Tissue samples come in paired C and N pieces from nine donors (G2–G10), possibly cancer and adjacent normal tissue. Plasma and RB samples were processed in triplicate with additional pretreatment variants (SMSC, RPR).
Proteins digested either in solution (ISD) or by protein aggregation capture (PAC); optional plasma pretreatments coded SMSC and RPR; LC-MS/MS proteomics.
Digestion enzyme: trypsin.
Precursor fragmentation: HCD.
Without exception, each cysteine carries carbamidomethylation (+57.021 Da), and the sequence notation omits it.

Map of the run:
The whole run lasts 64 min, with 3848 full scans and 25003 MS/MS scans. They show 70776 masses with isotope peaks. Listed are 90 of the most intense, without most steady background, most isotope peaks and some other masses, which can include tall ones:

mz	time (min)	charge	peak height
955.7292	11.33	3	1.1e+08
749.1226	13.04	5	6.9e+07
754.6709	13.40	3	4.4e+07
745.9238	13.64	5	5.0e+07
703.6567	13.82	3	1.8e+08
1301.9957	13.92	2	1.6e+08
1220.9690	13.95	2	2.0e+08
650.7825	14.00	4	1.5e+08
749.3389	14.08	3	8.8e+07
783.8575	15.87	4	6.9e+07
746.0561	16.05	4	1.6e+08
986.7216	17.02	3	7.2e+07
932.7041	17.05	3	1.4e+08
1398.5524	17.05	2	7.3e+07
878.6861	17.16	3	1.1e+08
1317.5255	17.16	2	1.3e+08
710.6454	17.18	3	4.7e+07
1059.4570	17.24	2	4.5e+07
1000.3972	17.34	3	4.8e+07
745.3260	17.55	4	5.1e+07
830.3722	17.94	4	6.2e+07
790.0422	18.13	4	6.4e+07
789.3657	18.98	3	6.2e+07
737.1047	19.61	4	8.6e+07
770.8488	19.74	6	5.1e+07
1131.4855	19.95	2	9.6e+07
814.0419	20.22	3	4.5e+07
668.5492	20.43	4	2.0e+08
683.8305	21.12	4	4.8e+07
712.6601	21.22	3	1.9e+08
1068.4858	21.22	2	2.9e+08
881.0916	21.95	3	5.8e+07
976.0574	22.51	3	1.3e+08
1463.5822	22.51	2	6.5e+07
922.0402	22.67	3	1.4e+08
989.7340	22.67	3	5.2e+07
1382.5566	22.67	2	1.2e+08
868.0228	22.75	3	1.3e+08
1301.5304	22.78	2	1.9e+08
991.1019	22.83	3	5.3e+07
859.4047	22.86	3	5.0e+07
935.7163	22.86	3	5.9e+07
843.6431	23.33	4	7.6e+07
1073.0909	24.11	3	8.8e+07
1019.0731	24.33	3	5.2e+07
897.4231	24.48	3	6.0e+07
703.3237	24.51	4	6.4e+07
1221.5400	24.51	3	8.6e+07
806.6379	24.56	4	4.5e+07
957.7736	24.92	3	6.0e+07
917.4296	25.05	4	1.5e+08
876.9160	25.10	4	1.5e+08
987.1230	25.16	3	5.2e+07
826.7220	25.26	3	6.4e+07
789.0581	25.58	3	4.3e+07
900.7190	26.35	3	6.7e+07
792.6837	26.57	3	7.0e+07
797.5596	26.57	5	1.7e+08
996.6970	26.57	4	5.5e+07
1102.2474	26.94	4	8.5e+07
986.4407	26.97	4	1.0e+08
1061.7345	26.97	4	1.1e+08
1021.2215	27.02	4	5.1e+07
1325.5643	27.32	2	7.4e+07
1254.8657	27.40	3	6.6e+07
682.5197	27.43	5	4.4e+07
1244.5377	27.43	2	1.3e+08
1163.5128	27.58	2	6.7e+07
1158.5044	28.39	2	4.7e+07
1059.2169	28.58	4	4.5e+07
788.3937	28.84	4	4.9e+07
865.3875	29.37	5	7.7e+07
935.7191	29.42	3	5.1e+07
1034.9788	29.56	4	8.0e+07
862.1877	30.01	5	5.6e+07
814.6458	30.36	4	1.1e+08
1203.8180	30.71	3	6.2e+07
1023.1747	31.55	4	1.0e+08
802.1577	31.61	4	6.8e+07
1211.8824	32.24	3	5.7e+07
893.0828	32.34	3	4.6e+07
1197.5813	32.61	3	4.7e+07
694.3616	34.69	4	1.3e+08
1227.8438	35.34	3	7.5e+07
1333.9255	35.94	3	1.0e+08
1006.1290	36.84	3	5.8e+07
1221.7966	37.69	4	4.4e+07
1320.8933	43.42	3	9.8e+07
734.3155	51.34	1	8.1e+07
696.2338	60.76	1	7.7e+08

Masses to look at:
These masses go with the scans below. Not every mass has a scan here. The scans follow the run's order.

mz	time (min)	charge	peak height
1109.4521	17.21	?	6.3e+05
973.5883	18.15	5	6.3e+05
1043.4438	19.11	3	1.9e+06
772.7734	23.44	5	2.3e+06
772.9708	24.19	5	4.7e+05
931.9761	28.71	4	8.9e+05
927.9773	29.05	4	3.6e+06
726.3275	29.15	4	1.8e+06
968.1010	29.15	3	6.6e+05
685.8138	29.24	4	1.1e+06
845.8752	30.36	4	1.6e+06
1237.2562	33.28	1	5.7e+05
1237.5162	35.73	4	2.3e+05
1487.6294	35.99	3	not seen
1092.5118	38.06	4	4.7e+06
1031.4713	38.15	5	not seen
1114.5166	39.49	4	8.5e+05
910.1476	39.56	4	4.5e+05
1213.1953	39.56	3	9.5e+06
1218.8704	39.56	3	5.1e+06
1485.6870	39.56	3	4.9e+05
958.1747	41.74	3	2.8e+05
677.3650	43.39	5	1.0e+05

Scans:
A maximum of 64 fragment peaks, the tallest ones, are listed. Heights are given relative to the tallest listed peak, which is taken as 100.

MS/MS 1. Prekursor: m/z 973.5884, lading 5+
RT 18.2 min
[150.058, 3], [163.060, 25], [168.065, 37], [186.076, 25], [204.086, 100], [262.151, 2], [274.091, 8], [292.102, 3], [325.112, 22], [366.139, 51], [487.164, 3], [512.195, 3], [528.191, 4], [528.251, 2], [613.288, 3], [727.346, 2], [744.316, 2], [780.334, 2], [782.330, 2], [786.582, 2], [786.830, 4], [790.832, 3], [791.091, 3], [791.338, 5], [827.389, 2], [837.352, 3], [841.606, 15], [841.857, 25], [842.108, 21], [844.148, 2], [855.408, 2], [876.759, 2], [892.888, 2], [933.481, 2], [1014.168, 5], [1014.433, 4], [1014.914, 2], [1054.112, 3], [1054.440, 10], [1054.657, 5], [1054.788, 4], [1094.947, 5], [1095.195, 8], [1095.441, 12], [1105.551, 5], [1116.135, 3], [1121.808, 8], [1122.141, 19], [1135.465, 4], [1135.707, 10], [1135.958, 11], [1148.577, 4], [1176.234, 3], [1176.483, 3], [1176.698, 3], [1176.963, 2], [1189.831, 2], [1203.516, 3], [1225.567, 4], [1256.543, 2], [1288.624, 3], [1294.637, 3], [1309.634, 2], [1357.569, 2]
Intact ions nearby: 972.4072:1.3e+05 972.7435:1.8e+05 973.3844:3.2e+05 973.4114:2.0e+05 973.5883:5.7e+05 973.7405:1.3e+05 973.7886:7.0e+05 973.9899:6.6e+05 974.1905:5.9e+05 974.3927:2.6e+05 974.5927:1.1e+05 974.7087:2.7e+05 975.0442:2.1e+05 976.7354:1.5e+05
Peptide: YVHNHNTYTNNENCSSPSWQAQHESR, glycosylated (about 1703 Da of glycan, composition uncertain), taking the precursor as the M+1 isotope peak
Probability correct: 0.90
Fragment annotation: 204.086 [oxonium HexNAc]; 366.139 [oxonium HexHexNAc]; 168.065 [oxonium HexNAc-2H2O]; 186.076 [oxonium HexNAc-H2O]; 841.857 [Y1++++ iso1]; 842.108 [Y1++++ iso2]; 1122.141 [Y1+++ iso1]; 841.606 [Y1++++]; 1054.440 [Y0+++ iso1]; 1121.808 [Y1+++]; 528.191 [oxonium Hex2HexNAc]; 1225.567 [y10]; 613.288 [y10++]; 1054.112 [Y0+++]; 837.352 [y14++]; 790.832 [Y0++++]; 727.346 [y6]; 262.151 [y2]; 528.251 [y4]; 855.408 [y7]; 780.334 [y13++]; 744.316 [b12++]

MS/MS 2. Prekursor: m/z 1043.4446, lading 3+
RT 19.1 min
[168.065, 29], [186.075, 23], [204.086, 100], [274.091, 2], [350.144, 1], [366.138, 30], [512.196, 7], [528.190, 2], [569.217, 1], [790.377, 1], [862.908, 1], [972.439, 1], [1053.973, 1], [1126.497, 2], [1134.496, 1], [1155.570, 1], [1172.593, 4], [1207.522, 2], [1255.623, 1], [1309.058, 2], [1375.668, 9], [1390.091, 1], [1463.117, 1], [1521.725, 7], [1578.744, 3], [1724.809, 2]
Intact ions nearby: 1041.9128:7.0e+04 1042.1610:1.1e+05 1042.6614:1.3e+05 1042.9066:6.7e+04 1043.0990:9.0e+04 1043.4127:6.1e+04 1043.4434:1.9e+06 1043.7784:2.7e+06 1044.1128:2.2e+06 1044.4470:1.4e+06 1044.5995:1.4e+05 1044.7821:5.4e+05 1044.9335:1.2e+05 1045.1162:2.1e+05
Peptide: unidentified

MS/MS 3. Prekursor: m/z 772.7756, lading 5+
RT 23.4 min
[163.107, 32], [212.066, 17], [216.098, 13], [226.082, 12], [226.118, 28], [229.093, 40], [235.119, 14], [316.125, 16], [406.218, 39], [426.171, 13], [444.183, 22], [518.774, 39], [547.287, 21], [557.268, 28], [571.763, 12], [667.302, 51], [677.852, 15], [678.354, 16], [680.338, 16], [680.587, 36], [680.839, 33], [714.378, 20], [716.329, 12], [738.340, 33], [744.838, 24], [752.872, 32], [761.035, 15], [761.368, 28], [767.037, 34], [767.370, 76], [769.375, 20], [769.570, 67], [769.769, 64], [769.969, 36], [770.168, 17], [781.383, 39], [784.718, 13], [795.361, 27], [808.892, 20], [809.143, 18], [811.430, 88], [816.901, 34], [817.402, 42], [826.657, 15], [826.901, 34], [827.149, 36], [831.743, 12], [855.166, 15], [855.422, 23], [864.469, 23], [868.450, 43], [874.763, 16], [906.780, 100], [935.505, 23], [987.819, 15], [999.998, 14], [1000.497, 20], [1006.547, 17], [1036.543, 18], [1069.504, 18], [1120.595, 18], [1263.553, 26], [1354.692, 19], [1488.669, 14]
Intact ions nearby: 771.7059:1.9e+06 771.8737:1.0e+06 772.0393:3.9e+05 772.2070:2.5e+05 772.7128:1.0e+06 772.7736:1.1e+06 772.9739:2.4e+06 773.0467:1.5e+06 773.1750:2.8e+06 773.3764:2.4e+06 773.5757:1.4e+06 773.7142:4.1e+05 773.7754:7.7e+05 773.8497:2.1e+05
Peptide: NNSQIASGQNQPQAAAGSHQLSMGQPHNAAGPSPHTLR
Probability correct: 0.90
Fragment annotation: 906.780 [y27+++]; 769.570 [parent-NH3^5 iso1]; 769.769 [parent-NH3^5 iso2]; 229.093 [b2]; 769.969 [parent-NH3^5 iso3]; 826.901 [y16-H2O++]; 557.268 [b5]; 226.118 [internal AGP]; 935.505 [y9]; 864.469 [y8]; 444.183 [b4]; 1000.497 [y19++ iso1]; 769.375 [parent-NH3^5]; 1354.692 [y13]; 1120.595 [y11]; 1006.547 [y10]; 212.066 [b2-NH3]; 316.125 [b3]; 678.354 [y13++ iso1]; 677.852 [y13++]; 999.998 [y19++]; 216.098 [internal ASG]; 426.171 [b4-H2O]; 831.743 [y25+++]

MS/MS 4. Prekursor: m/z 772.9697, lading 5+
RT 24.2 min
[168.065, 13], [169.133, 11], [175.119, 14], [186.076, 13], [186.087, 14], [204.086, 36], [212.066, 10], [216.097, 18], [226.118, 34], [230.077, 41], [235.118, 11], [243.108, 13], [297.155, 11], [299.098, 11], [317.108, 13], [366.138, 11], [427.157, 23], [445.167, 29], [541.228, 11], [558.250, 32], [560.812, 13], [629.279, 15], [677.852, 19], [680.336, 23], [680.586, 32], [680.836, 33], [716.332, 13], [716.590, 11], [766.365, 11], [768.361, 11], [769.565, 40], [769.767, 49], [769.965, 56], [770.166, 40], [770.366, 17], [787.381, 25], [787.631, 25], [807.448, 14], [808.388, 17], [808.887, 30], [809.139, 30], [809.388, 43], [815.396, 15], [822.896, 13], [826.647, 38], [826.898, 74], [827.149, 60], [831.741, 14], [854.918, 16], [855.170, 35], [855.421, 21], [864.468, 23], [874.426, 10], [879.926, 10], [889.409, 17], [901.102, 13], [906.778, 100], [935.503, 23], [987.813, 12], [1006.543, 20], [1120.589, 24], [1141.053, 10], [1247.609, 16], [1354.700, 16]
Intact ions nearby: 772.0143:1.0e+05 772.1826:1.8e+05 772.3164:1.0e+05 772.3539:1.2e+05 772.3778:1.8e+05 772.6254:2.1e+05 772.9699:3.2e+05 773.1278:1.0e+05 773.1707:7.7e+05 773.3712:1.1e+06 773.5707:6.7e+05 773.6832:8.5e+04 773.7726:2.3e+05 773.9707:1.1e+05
Against scan 3, this peptide measures about 0.97 Da heavier. Shared peaks include that scan's y8, y9, y10, y11, y13, y13++, y25+++ and y27+++. Moved by the same mass: that scan's b5 to 558.250.
Peptide: N(deam)NSQIASGQNQPQAAAGSHQLSMGQPHNAAGPSPHTLR
Probability correct: 0.60
Not ruled out: NN(deam)SQIASGQNQPQAAAGSHQLSMGQPHNAAGPSPHTLR - 0.30
Too few site-determining ions to place the modification firmly.
Fragment annotation, assuming the first: 906.778 [y27+++]; 826.898 [y16-H2O++]; 769.965 [parent-NH3^5 iso2]; 769.767 [parent-NH3^5 iso1]; 230.077 [b2]; 770.166 [parent-NH3^5 iso3]; 769.565 [parent-NH3^5]; 226.118 [internal AGP]; 558.250 [b5]; 445.167 [b4]; 1120.589 [y11]; 935.503 [y9]; 427.157 [b4-H2O]; 864.468 [y8]; 1006.543 [y10]; 677.852 [y13++]; 216.097 [internal ASG]; 1354.700 [y13]; 807.448 [y7]; 831.741 [y25+++]; 175.119 [y1]; 317.108 [b3]; 299.098 [b3-H2O]; 297.155 [internal PQA]; 541.228 [b5-NH3]; 212.066 [b2-H2O]; 874.426 [y26+++]

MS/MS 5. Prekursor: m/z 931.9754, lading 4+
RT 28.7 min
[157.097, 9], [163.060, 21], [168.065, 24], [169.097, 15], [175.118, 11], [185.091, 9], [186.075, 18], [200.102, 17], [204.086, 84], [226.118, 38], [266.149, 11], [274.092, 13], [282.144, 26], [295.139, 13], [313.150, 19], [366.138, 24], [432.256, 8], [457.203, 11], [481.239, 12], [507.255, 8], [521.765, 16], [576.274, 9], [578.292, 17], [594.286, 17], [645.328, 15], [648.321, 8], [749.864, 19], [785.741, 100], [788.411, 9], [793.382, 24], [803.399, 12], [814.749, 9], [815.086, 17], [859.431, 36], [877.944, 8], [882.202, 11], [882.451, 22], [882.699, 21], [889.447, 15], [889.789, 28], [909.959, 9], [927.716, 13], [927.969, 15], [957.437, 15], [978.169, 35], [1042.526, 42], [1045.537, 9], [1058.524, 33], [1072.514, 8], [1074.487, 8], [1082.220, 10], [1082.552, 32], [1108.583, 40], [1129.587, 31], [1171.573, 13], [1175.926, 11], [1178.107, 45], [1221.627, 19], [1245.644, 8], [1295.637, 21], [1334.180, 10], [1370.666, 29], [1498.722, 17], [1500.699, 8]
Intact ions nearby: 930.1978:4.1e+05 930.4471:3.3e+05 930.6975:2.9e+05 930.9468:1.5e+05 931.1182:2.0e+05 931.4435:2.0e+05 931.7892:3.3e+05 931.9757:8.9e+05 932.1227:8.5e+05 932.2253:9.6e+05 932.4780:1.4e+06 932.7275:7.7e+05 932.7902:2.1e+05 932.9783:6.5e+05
Peptide: AQP(ox)PAPQSPPAPQSPPAGTLSGLSQTHPSQQHVGLSR
Probability correct: 0.35
Not ruled out: AQPP(ox)APQSPPAPQSPPAGTLSGLSQTHPSQQHVGLSR - 0.05
Too few site-determining ions to place the modification firmly.
Fragment annotation, assuming the first: 785.741 [y23+++]; 1178.107 [y23++]; 1108.583 [y10]; 226.118 [internal PQ]; 978.169 [y29+++]; 1058.524 [b11]; 1082.552 [y32+++ iso1]; 1129.587 [y22++]; 1370.666 [b14]; 889.789 [y26+++]; 282.144 [internal P(ox)PA]; 793.382 [b8]; 882.451 [y35++++ iso1]; 882.699 [y35++++ iso2]; 1221.627 [y24++]; 313.150 [b3]; 200.102 [b2]; 594.286 [internal P(ox)PAPQS]; 815.086 [y24+++ iso1]; 578.292 [b6]; 169.097 [internal PA]; 927.969 [parent-NH3++++ iso1]; 927.716 [parent-NH3++++]; 295.139 [b3-H2O]; 481.239 [b5]; 882.202 [y35++++]; 175.118 [y1]; 266.149 [y7+++]; 1175.926 [y35+++]; 1334.180 [y26++]; 1082.220 [y32+++]; 1045.537 [y20++]; 814.749 [y24+++]; 909.959 [y17++]; 157.097 [internal VG]; 185.091 [internal SP]; 432.256 [y4]; 507.255 [internal P(ox)PAPQ]; 1245.644 [y11]

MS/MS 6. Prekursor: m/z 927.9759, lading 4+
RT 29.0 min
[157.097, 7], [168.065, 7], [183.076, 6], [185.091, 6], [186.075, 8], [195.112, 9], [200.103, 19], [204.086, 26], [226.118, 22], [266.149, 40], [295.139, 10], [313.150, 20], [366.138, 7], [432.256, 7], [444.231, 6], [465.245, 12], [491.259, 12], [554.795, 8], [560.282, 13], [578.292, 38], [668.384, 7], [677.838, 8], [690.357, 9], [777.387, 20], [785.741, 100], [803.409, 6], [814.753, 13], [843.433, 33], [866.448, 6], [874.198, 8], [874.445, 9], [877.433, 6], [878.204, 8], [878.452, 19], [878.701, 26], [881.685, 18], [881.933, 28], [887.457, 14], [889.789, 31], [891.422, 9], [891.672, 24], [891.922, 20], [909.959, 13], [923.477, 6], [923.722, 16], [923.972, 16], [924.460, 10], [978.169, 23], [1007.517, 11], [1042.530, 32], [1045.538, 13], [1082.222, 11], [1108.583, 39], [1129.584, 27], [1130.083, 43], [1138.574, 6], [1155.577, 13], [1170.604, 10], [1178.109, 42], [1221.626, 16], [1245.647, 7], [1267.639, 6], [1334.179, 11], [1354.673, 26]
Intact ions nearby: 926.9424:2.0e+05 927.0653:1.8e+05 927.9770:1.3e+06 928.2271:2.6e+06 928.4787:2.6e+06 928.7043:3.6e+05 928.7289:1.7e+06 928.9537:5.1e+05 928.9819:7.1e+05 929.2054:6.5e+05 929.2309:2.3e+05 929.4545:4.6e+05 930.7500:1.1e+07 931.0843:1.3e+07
Peptide: AQPPAPQSPPAPQSPPAGTLSGLSQTHPSQQHVGLSR
Probability correct: 0.90
Fragment annotation: 785.741 [y23+++]; 1130.083 [y22++ iso1]; 1178.109 [y23++]; 266.149 [y7+++]; 1108.583 [y10]; 578.292 [internal PPAPQS]; 1042.530 [b11]; 889.789 [y26+++]; 1129.584 [y22++]; 1354.673 [b14]; 878.701 [y35++++ iso2]; 978.169 [y29+++]; 226.118 [internal QP]; 313.150 [internal PQS]; 777.387 [b8]; 878.452 [y35++++ iso1]; 200.103 [b2]; 923.972 [parent-NH3++++ iso1]; 1221.626 [y24++]; 923.722 [parent-NH3++++]; 814.753 [y24+++]; 909.959 [y17++]; 1045.538 [y20++]; 491.259 [internal PPAPQ]; 465.245 [b5]; 1082.222 [y32+++]; 1334.179 [y26++]; 1170.604 [y35+++]; 295.139 [internal PQS-H2O]; 874.445 [b9]; 690.357 [b7]; 195.112 [internal PP]; 554.795 [y10++]; 878.204 [y35++++]; 432.256 [y4]; 157.097 [internal VG]; 1245.647 [y11]; 668.384 [y6]; 866.448 [y16++]; 1267.639 [b13]; 183.076 [b2-NH3]; 923.477 [parent-H2O++++]; 185.091 [internal SP]

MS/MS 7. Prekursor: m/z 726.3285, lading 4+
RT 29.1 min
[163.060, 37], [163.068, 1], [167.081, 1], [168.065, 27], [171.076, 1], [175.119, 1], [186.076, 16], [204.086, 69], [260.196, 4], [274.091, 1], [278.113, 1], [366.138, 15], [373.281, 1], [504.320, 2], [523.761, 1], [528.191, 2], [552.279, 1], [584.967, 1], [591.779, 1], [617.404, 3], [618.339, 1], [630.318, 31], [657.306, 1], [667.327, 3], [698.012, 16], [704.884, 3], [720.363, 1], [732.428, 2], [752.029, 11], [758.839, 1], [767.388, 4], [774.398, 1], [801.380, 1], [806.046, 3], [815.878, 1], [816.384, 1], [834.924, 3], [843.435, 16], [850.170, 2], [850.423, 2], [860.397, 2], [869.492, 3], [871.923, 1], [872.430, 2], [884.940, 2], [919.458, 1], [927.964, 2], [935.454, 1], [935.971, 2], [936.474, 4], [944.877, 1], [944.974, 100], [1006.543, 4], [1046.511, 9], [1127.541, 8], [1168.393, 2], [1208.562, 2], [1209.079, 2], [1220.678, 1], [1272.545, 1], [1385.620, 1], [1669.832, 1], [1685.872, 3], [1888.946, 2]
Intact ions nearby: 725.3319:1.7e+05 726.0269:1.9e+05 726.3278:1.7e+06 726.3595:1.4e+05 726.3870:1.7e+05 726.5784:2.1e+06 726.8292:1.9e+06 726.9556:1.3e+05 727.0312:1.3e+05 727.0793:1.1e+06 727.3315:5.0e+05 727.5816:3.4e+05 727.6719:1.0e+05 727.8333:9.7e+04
Peptide: YN(HexNAc2Hex5)TSTLHHDIMLLK
Probability correct: 0.90
Fragment annotation: 944.974 [Y1++]; 204.086 [oxonium HexNAc]; 630.318 [Y1+++]; 168.065 [oxonium HexNAc-2H2O]; 698.012 [Y2+++]; 843.435 [Y0++]; 186.076 [oxonium HexNAc-H2O]; 366.138 [oxonium HexHexNAc]; 752.029 [Y3+++]; 1046.511 [Y2++]; 1127.541 [Y3++]; 1006.543 [y8]; 260.196 [y2]; 704.884 [y12++]; 617.404 [y5]; 869.492 [y7]; 1685.872 [Y0]; 806.046 [Y4+++]; 528.191 [oxonium Hex2HexNAc]; 1888.946 [Y1]; 732.428 [y6]; 504.320 [y4]; 1208.562 [Y4++]; 591.779 [b10++]; 373.281 [y3]; 278.113 [b2]; 657.306 [b11++]; 1220.678 [y10]; 523.761 [Y2++++]

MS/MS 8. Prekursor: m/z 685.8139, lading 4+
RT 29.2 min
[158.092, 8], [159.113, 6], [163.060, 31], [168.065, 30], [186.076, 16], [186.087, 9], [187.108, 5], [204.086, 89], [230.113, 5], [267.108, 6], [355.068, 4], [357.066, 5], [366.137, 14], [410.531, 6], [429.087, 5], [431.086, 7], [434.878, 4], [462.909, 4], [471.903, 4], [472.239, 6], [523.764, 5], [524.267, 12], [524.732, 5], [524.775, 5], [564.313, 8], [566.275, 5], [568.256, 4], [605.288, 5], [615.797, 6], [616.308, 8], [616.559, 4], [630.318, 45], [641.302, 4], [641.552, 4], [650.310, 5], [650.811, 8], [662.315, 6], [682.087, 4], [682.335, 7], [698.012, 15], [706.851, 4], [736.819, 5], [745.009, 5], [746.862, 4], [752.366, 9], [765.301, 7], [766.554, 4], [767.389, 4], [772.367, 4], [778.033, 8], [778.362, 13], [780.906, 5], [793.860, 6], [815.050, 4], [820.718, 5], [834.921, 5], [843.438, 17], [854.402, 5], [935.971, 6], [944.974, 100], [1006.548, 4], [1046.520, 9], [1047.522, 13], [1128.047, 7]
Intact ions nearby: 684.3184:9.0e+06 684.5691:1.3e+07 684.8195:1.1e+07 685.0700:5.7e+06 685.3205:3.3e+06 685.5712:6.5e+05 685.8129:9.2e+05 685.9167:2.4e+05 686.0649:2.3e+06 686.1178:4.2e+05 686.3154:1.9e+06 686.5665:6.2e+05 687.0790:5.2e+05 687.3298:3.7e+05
Peptide: unknown

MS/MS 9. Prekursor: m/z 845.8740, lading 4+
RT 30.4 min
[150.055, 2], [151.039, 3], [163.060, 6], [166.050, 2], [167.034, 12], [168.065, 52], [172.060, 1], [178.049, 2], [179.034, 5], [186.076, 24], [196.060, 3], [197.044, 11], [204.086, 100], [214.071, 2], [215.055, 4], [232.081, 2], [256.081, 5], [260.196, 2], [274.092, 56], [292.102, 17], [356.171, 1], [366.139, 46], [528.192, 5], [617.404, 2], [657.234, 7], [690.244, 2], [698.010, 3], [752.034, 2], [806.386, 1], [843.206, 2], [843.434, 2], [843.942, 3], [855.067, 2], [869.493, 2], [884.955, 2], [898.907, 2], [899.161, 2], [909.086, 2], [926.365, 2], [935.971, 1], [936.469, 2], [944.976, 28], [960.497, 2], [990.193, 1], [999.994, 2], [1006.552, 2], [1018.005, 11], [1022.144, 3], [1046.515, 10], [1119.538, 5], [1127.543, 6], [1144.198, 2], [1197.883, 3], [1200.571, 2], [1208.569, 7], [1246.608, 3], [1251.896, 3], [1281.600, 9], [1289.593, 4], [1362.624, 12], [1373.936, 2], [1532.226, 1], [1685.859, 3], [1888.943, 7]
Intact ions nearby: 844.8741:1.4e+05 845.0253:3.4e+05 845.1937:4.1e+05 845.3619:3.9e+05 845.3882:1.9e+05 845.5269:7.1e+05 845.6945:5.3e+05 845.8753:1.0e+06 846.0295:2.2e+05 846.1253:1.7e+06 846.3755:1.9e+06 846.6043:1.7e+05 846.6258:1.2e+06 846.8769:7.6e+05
Peptide: YN(HexNAc3Hex4Fuc1NeuAc1)TSTLHHDIMLLK
Probability correct: 0.90
Fragment annotation: 204.086 [oxonium HexNAc]; 274.092 [oxonium NeuAc-H2O]; 168.065 [oxonium HexNAc-2H2O]; 366.139 [oxonium HexHexNAc]; 944.976 [Y1++]; 186.076 [oxonium HexNAc-H2O]; 292.102 [oxonium NeuAc]; 1018.005 [Y1+Fuc++]; 1046.515 [Y2++]; 1888.943 [Y1]; 657.234 [oxonium HexHexNAcNeuAc]; 1208.569 [Y4++]; 1127.543 [Y3++]; 1119.538 [Y2+Fuc++]; 528.192 [oxonium Hex2HexNAc]; 1289.593 [Y5++]; 1685.859 [Y0]; 698.010 [Y2+++]; 843.942 [Y0++ iso1]; 752.034 [Y3+++]; 1006.552 [y8]; 260.196 [y2]; 869.493 [y7]; 843.434 [Y0++]; 617.404 [y5]

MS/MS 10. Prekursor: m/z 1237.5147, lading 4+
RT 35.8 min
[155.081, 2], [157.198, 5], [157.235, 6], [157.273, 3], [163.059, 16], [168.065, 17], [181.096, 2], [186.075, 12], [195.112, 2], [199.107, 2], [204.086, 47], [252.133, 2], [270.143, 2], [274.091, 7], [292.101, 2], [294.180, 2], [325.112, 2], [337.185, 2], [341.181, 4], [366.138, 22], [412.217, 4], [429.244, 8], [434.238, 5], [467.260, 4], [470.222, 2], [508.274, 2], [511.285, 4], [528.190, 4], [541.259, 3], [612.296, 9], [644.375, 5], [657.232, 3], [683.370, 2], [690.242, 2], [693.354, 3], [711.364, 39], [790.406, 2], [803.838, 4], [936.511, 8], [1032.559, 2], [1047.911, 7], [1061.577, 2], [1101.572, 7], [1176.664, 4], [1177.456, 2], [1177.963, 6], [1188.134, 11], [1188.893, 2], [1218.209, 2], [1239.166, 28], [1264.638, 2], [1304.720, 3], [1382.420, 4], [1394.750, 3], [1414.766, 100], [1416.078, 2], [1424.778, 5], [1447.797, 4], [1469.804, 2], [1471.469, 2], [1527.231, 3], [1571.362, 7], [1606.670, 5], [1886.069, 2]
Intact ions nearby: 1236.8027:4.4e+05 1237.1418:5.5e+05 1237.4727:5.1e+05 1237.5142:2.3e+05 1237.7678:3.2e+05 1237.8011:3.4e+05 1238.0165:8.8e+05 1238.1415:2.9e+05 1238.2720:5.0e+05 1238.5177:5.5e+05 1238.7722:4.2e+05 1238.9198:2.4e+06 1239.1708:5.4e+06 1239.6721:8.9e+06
Peptide: no peptide assigned

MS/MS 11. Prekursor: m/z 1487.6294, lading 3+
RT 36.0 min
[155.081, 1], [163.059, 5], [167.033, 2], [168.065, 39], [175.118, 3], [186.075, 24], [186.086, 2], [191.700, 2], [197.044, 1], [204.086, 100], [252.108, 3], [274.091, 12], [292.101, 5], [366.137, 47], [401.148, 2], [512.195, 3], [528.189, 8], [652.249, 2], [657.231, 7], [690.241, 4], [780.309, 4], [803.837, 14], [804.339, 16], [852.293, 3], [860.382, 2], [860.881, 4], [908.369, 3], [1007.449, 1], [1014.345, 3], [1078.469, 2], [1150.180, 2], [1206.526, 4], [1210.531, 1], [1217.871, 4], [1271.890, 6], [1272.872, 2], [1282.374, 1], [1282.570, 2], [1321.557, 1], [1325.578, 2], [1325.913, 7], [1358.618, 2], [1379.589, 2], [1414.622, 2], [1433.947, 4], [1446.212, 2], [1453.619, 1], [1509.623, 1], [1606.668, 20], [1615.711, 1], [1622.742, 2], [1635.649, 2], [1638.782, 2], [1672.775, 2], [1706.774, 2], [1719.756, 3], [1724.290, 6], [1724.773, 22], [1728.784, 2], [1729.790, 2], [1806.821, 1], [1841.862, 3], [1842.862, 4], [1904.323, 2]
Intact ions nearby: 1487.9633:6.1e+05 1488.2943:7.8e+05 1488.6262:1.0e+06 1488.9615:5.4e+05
Peptide: NHTYNTYIGQGYIIPGMDQGLQGACMGER, glycosylated (about 1216 Da of glycan, composition uncertain)
Probability correct: 0.90
Fragment annotation: 204.086 [oxonium HexNAc]; 366.137 [oxonium HexHexNAc]; 168.065 [oxonium HexNAc-2H2O]; 186.075 [oxonium HexNAc-H2O]; 1606.668 [y15]; 804.339 [y15++ iso1]; 803.837 [y15++]; 528.189 [oxonium Hex2HexNAc]; 1325.913 [Y4+++ iso1]; 1206.526 [y11]; 780.309 [y7]; 860.881 [y16++ iso1]; 1719.756 [y16]; 252.108 [b2]; 175.118 [y1]; 908.369 [y8]; 1078.469 [y10]; 1325.578 [Y4+++]; 860.382 [y16++]; 1622.742 [Y0++]; 1638.782 [b14]; 401.148 [internal PGMD]; 652.249 [y5]; 1379.589 [Y5+++]; 186.086 [internal GQ]; 1007.449 [b8]; 1321.557 [y12]; 1509.623 [y14]; 155.081 [internal PG]

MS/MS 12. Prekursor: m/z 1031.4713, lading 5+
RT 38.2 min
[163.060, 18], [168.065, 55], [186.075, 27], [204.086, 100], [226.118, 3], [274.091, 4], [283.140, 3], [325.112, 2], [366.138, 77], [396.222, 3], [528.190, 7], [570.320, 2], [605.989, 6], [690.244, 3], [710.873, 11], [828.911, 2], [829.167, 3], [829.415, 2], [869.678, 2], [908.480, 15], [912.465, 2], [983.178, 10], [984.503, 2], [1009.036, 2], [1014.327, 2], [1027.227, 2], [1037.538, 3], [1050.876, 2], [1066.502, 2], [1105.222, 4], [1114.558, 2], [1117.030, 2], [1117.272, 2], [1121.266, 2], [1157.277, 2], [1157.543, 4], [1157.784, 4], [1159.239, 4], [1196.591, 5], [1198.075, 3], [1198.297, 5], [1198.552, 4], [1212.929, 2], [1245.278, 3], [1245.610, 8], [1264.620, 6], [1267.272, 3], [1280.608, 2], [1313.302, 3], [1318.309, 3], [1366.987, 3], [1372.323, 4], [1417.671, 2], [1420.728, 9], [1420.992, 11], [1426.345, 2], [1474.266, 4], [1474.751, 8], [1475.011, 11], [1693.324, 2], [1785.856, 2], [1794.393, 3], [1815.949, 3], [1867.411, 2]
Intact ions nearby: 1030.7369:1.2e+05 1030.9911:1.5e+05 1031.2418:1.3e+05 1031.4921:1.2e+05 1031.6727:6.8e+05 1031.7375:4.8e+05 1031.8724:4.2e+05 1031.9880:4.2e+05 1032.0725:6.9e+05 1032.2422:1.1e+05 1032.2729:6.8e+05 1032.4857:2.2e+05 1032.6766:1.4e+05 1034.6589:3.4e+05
Peptide: no peptide assigned

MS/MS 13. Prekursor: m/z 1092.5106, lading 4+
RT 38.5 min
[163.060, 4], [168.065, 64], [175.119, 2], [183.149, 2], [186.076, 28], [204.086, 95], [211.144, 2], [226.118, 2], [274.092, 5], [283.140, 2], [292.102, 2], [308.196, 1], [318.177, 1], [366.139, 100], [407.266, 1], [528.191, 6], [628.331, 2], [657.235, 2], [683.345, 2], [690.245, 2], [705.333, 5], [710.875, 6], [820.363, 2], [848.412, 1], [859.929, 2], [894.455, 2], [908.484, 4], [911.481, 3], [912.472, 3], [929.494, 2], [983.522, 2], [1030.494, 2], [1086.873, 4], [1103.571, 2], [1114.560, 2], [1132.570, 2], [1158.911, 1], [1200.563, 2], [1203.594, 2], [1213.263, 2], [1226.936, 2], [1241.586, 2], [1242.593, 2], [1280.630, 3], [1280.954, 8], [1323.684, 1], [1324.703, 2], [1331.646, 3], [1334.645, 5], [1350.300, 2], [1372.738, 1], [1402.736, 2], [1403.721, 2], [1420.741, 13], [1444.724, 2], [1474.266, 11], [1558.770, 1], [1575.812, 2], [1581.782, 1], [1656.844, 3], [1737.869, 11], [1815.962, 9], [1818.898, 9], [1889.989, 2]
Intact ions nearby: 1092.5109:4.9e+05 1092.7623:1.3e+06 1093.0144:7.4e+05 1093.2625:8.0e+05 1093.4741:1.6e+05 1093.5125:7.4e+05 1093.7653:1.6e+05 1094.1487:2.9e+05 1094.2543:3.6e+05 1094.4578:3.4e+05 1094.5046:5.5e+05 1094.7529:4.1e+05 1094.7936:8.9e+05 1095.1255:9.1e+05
Peptide: IADTNITSIPQGLPPSLTELHLDGNK with an N-glycan of about 1623 Da, composition not settled
Probability correct: 0.90
Fragment annotation: 366.139 [oxonium HexHexNAc]; 204.086 [oxonium HexNAc]; 168.065 [oxonium HexNAc-2H2O]; 186.076 [oxonium HexNAc-H2O]; 1420.741 [y13]; 1474.266 [Y1++]; 1737.869 [Y4++]; 1815.962 [y17]; 1818.898 [Y5++]; 528.191 [oxonium Hex2HexNAc]; 710.875 [y13++]; 908.484 [y17++]; 1656.844 [Y3++]; 911.481 [b9-H2O]; 912.472 [b9-NH3]; 683.345 [y6]; 1324.703 [b13]; 283.140 [internal PQG]; 1575.812 [Y2++]; 1402.736 [y13-H2O]; 628.331 [b6]; 211.144 [internal IP]; 226.118 [internal PQ]; 1403.721 [y13-NH3]; 183.149 [internal IP-CO]; 929.494 [b9]; 1372.738 [Y0++]; 318.177 [y3]; 308.196 [internal LPP]; 1158.911 [Y4+++]; 1323.684 [y12]

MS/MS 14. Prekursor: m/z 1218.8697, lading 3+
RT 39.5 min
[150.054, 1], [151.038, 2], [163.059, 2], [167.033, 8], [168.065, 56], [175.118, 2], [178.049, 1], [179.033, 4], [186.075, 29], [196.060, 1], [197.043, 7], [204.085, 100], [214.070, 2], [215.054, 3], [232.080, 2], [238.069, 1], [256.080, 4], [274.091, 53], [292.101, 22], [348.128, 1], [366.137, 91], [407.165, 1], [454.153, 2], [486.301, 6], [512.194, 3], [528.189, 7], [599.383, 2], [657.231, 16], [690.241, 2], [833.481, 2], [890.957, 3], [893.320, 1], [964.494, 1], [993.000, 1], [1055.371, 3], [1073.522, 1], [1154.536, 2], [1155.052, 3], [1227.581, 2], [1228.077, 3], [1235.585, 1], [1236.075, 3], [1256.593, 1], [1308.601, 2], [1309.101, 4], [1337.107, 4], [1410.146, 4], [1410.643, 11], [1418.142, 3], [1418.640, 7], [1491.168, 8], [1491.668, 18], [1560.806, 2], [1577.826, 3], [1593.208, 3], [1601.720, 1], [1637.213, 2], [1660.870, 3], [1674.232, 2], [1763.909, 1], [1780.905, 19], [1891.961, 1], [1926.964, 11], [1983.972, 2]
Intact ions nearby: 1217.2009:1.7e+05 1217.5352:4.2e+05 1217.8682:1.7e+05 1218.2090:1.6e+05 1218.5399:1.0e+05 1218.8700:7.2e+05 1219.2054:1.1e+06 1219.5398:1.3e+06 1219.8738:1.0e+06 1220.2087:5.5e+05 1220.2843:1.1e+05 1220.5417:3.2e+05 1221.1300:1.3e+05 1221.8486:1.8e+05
Peptide: MIENGSLSFLPTLR carrying about 2077 Da of N-glycan of unsettled composition
Probability correct: 0.90
Fragment annotation: 204.085 [oxonium HexNAc]; 366.137 [oxonium HexHexNAc]; 168.065 [oxonium HexNAc-2H2O]; 186.075 [oxonium HexNAc-H2O]; 1780.905 [Y1]; 1926.964 [Y1+Fuc]; 528.189 [oxonium Hex2HexNAc]; 486.301 [y4]; 1577.826 [Y0]; 890.957 [Y1++]; 512.194 [oxonium HexHexNAcFuc]; 833.481 [y7]; 175.118 [y1]; 599.383 [y5]; 1154.536 [Y4++]; 1983.972 [Y2]; 1073.522 [Y3++]; 1235.585 [Y5++]

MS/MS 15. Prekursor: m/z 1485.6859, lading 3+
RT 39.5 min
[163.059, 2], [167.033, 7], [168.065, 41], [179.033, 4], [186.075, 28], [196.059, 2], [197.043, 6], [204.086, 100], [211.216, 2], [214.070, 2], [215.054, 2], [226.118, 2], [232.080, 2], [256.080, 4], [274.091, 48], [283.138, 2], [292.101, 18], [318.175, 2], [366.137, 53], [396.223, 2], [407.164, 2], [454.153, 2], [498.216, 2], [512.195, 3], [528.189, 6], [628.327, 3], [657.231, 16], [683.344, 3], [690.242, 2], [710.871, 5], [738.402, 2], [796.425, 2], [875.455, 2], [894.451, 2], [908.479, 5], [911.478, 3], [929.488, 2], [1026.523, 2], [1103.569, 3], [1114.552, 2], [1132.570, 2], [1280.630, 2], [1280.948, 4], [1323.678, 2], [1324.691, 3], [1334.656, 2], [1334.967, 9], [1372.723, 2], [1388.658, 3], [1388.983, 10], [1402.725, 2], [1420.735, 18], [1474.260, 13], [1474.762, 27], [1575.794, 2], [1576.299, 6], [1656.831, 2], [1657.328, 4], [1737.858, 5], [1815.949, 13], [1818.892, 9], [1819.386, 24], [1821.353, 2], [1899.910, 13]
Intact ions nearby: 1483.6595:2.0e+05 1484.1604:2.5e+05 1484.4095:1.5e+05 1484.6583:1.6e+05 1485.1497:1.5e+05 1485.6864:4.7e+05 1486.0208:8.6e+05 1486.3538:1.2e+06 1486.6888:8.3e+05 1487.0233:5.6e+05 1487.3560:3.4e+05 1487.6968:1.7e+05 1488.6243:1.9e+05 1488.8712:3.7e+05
Peptide: IADTNITSIPQGLPPSLTELHLDGNK plus an N-glycan near 1711 Da; its composition is open
Probability correct: 0.90
Fragment annotation: 204.086 [oxonium HexNAc]; 366.137 [oxonium HexHexNAc]; 274.091 [oxonium NeuAc-H2O]; 168.065 [oxonium HexNAc-2H2O]; 186.075 [oxonium HexNAc-H2O]; 1474.762 [Y1++ iso1]; 1420.735 [y13]; 292.101 [oxonium NeuAc]; 657.231 [oxonium HexHexNAcNeuAc]; 1815.949 [y17]; 1474.260 [Y1++]; 528.189 [oxonium Hex2HexNAc]; 1576.299 [Y2++ iso1]; 710.871 [y13++]; 908.479 [y17++]; 1737.858 [Y4++]; 1657.328 [Y3++ iso1]; 911.478 [b9-H2O]; 683.344 [y6]; 628.327 [b6]; 1324.691 [b13]; 1575.794 [Y2++]; 1372.723 [Y0++]; 929.488 [b9]; 396.223 [internal IPQG]; 1656.831 [Y3++]; 796.425 [y7]; 498.216 [b5-NH3]; 1026.523 [y9]; 283.138 [internal PQG]; 1402.725 [y13-H2O]; 226.118 [internal PQ]; 318.175 [y3]; 1323.678 [y12]

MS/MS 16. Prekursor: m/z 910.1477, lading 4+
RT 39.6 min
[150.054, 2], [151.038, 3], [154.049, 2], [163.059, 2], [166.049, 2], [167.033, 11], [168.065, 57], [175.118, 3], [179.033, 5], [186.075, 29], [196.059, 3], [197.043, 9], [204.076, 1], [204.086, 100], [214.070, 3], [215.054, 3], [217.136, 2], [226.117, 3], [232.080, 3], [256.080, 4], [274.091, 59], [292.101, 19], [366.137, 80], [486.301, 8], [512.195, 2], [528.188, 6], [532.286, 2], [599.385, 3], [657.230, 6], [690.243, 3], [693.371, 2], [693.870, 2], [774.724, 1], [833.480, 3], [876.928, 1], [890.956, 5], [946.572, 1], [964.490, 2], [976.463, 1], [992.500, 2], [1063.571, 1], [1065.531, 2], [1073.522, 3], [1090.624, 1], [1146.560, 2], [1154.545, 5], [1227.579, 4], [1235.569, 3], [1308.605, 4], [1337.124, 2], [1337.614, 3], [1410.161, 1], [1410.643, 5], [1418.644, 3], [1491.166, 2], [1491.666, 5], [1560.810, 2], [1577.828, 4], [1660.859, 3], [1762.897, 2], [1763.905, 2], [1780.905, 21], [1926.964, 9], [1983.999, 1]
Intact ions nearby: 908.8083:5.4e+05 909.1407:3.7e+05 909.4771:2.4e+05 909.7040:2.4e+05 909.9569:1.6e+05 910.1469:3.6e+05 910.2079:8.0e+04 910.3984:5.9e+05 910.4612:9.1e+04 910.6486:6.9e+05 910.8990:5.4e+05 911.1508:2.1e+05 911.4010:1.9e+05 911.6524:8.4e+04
Peptide: MIEN(HexNAc4Hex5Fuc1NeuAc1)GSLSFLPTLR
Probability correct: 0.90
Fragment annotation: 204.086 [oxonium HexNAc]; 366.137 [oxonium HexHexNAc]; 274.091 [oxonium NeuAc-H2O]; 168.065 [oxonium HexNAc-2H2O]; 186.075 [oxonium HexNAc-H2O]; 1780.905 [Y1]; 292.101 [oxonium NeuAc]; 1926.964 [Y1+Fuc]; 486.301 [y4]; 528.188 [oxonium Hex2HexNAc]; 657.230 [oxonium HexHexNAcNeuAc]; 1154.545 [Y4++]; 890.956 [Y1++]; 1577.828 [Y0]; 1235.569 [Y5++]; 599.385 [y5]; 1073.522 [Y3++]; 833.480 [y7]; 175.118 [y1]; 992.500 [Y2++]; 1065.531 [Y2+Fuc++]; 512.195 [oxonium HexHexNAcFuc]; 217.136 [a2]; 946.572 [y8]; 1983.999 [Y2]; 1090.624 [y10]

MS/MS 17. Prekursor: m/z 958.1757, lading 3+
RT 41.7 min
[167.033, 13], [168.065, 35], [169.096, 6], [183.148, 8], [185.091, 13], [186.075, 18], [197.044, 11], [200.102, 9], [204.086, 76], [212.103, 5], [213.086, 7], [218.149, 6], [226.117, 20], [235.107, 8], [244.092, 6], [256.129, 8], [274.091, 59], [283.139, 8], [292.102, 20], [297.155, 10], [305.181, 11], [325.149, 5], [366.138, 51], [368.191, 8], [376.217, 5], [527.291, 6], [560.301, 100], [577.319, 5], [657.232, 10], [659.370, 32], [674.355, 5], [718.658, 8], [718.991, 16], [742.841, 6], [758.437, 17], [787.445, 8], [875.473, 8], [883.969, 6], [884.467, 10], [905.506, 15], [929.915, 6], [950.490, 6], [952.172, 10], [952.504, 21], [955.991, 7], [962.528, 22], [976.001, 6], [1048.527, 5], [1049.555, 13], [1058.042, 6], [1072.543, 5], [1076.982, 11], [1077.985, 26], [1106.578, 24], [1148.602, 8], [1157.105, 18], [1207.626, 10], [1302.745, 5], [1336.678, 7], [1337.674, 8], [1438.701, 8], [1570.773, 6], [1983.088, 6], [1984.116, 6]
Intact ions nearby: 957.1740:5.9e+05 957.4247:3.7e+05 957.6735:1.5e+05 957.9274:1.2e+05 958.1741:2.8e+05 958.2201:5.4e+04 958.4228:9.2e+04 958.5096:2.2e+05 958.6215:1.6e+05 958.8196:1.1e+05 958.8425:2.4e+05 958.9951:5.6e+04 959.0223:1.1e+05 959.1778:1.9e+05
Peptide: AQKGAAFLSITTIYAETGSGFVVPSASAK
Probability correct: 0.99
Fragment annotation: 560.301 [y6]; 659.370 [y7]; 1106.578 [y12]; 962.528 [y10]; 952.504 [parent-NH3+++]; 1157.105 [b23++]; 758.437 [y8]; 905.506 [y9]; 185.091 [internal PS]; 1049.555 [y11]; 305.181 [y3]; 1207.626 [y13]; 884.467 [b17++ iso1]; 952.172 [parent-H2O+++]; 200.102 [b2]; 368.191 [b4-NH3]; 787.445 [b8]; 1148.602 [b23-NH3++]; 256.129 [internal PSA]; 1337.674 [y14 iso1]; 235.107 [internal YA]; 955.991 [b19++]; 1336.678 [y14]; 527.291 [b6]; 1058.042 [b21++]; 1570.773 [y16]; 883.969 [b17++]; 218.149 [y2]; 674.355 [b7]; 376.217 [y4]; 1302.745 [b13]

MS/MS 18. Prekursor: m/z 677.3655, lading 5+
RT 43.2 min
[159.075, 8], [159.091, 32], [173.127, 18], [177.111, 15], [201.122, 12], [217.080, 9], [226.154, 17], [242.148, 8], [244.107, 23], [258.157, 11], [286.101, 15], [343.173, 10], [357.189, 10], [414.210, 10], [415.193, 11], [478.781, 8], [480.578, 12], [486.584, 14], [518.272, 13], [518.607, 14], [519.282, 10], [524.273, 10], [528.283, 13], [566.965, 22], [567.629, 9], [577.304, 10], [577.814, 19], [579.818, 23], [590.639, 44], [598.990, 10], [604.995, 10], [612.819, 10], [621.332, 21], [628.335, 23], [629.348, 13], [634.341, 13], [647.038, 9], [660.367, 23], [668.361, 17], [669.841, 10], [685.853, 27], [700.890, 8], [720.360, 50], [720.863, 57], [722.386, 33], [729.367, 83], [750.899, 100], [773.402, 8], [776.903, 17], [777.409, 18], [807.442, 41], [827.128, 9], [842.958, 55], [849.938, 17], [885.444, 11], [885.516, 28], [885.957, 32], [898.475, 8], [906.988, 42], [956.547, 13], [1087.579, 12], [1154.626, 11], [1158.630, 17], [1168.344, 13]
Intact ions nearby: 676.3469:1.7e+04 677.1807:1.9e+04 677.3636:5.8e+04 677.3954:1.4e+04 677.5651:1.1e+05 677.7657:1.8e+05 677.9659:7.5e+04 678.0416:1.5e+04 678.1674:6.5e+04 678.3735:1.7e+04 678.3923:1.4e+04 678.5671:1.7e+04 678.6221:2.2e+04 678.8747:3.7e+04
Peptide: GSKLFNHLSAVSESIQALGWVAMAPKPGPYVK
Probability correct: 0.99
Fragment annotation: 750.899 [y14++]; 729.367 [b14++]; 720.863 [b14-NH3++]; 842.958 [y16++]; 720.360 [b14-H2O++]; 590.639 [b17+++]; 906.988 [y17++]; 807.442 [y15++]; 722.386 [y13++]; 159.091 [W immonium]; 885.516 [y8]; 685.853 [b13++]; 579.818 [y11++]; 660.367 [y6]; 628.335 [b18+++]; 244.107 [internal GW]; 566.965 [b16+++]; 621.332 [b12++]; 577.814 [b11++]; 173.127 [internal LS-CO]; 777.409 [b15-H2O++ iso1]; 849.938 [b16++]; 226.154 [internal PK]; 1158.630 [y11]; 776.903 [b15-H2O++]; 486.584 [b14+++]; 528.283 [b10++]; 956.547 [y9]; 629.348 [y12++]; 1087.579 [y10]; 201.122 [internal LS]; 1154.626 [b11]; 415.193 [internal PGPY]; 612.819 [b12-NH3++]; 604.995 [y17+++]; 343.173 [internal GWV]; 519.282 [b10-H2O++]; 414.210 [internal GWVA]; 357.189 [internal LGW]; 524.273 [b15+++]; 217.080 [internal SE]; 898.475 [y17-NH3++]; 242.148 [internal IQ]; 159.075 [internal SA]; 478.781 [y9++]

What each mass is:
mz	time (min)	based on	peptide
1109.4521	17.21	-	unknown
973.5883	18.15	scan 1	YVHNHNTYTNNENCSSPSWQAQHESR carrying about 1703 Da of N-glycan of unsettled composition, taking the precursor as the M+1 isotope peak
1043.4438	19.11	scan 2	unknown
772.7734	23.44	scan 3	NNSQIASGQNQPQAAAGSHQLSMGQPHNAAGPSPHTLR
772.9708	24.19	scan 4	N(deam)NSQIASGQNQPQAAAGSHQLSMGQPHNAAGPSPHTLR (site uncertain)
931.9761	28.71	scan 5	AQP(ox)PAPQSPPAPQSPPAGTLSGLSQTHPSQQHVGLSR (only a guess)
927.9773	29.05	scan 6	AQPPAPQSPPAPQSPPAGTLSGLSQTHPSQQHVGLSR
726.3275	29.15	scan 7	YN(HexNAc2Hex5)TSTLHHDIMLLK
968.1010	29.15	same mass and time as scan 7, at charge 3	YN(HexNAc2Hex5)TSTLHHDIMLLK
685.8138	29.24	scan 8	unknown
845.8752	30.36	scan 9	YN(HexNAc3Hex4Fuc1NeuAc1)TSTLHHDIMLLK
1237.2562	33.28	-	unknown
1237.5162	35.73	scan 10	unknown
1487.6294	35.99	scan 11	NHTYNTYIGQGYIIPGMDQGLQGACMGER with an N-glycan of about 1216 Da, composition not settled
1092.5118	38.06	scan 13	IADTNITSIPQGLPPSLTELHLDGNK, glycosylated (about 1623 Da of glycan, composition uncertain)
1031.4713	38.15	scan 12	unknown
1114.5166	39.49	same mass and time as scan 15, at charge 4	IADTNITSIPQGLPPSLTELHLDGNK plus an N-glycan near 1711 Da; its composition is open
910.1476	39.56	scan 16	MIEN(HexNAc4Hex5Fuc1NeuAc1)GSLSFLPTLR
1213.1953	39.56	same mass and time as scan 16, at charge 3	MIEN(HexNAc4Hex5Fuc1NeuAc1)GSLSFLPTLR
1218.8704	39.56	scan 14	MIENGSLSFLPTLR with an N-glycan of about 2077 Da, composition not settled
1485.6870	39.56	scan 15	IADTNITSIPQGLPPSLTELHLDGNK plus an N-glycan near 1711 Da; its composition is open
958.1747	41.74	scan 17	AQKGAAFLSITTIYAETGSGFVVPSASAK
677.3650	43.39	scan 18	GSKLFNHLSAVSESIQALGWVAMAPKPGPYVK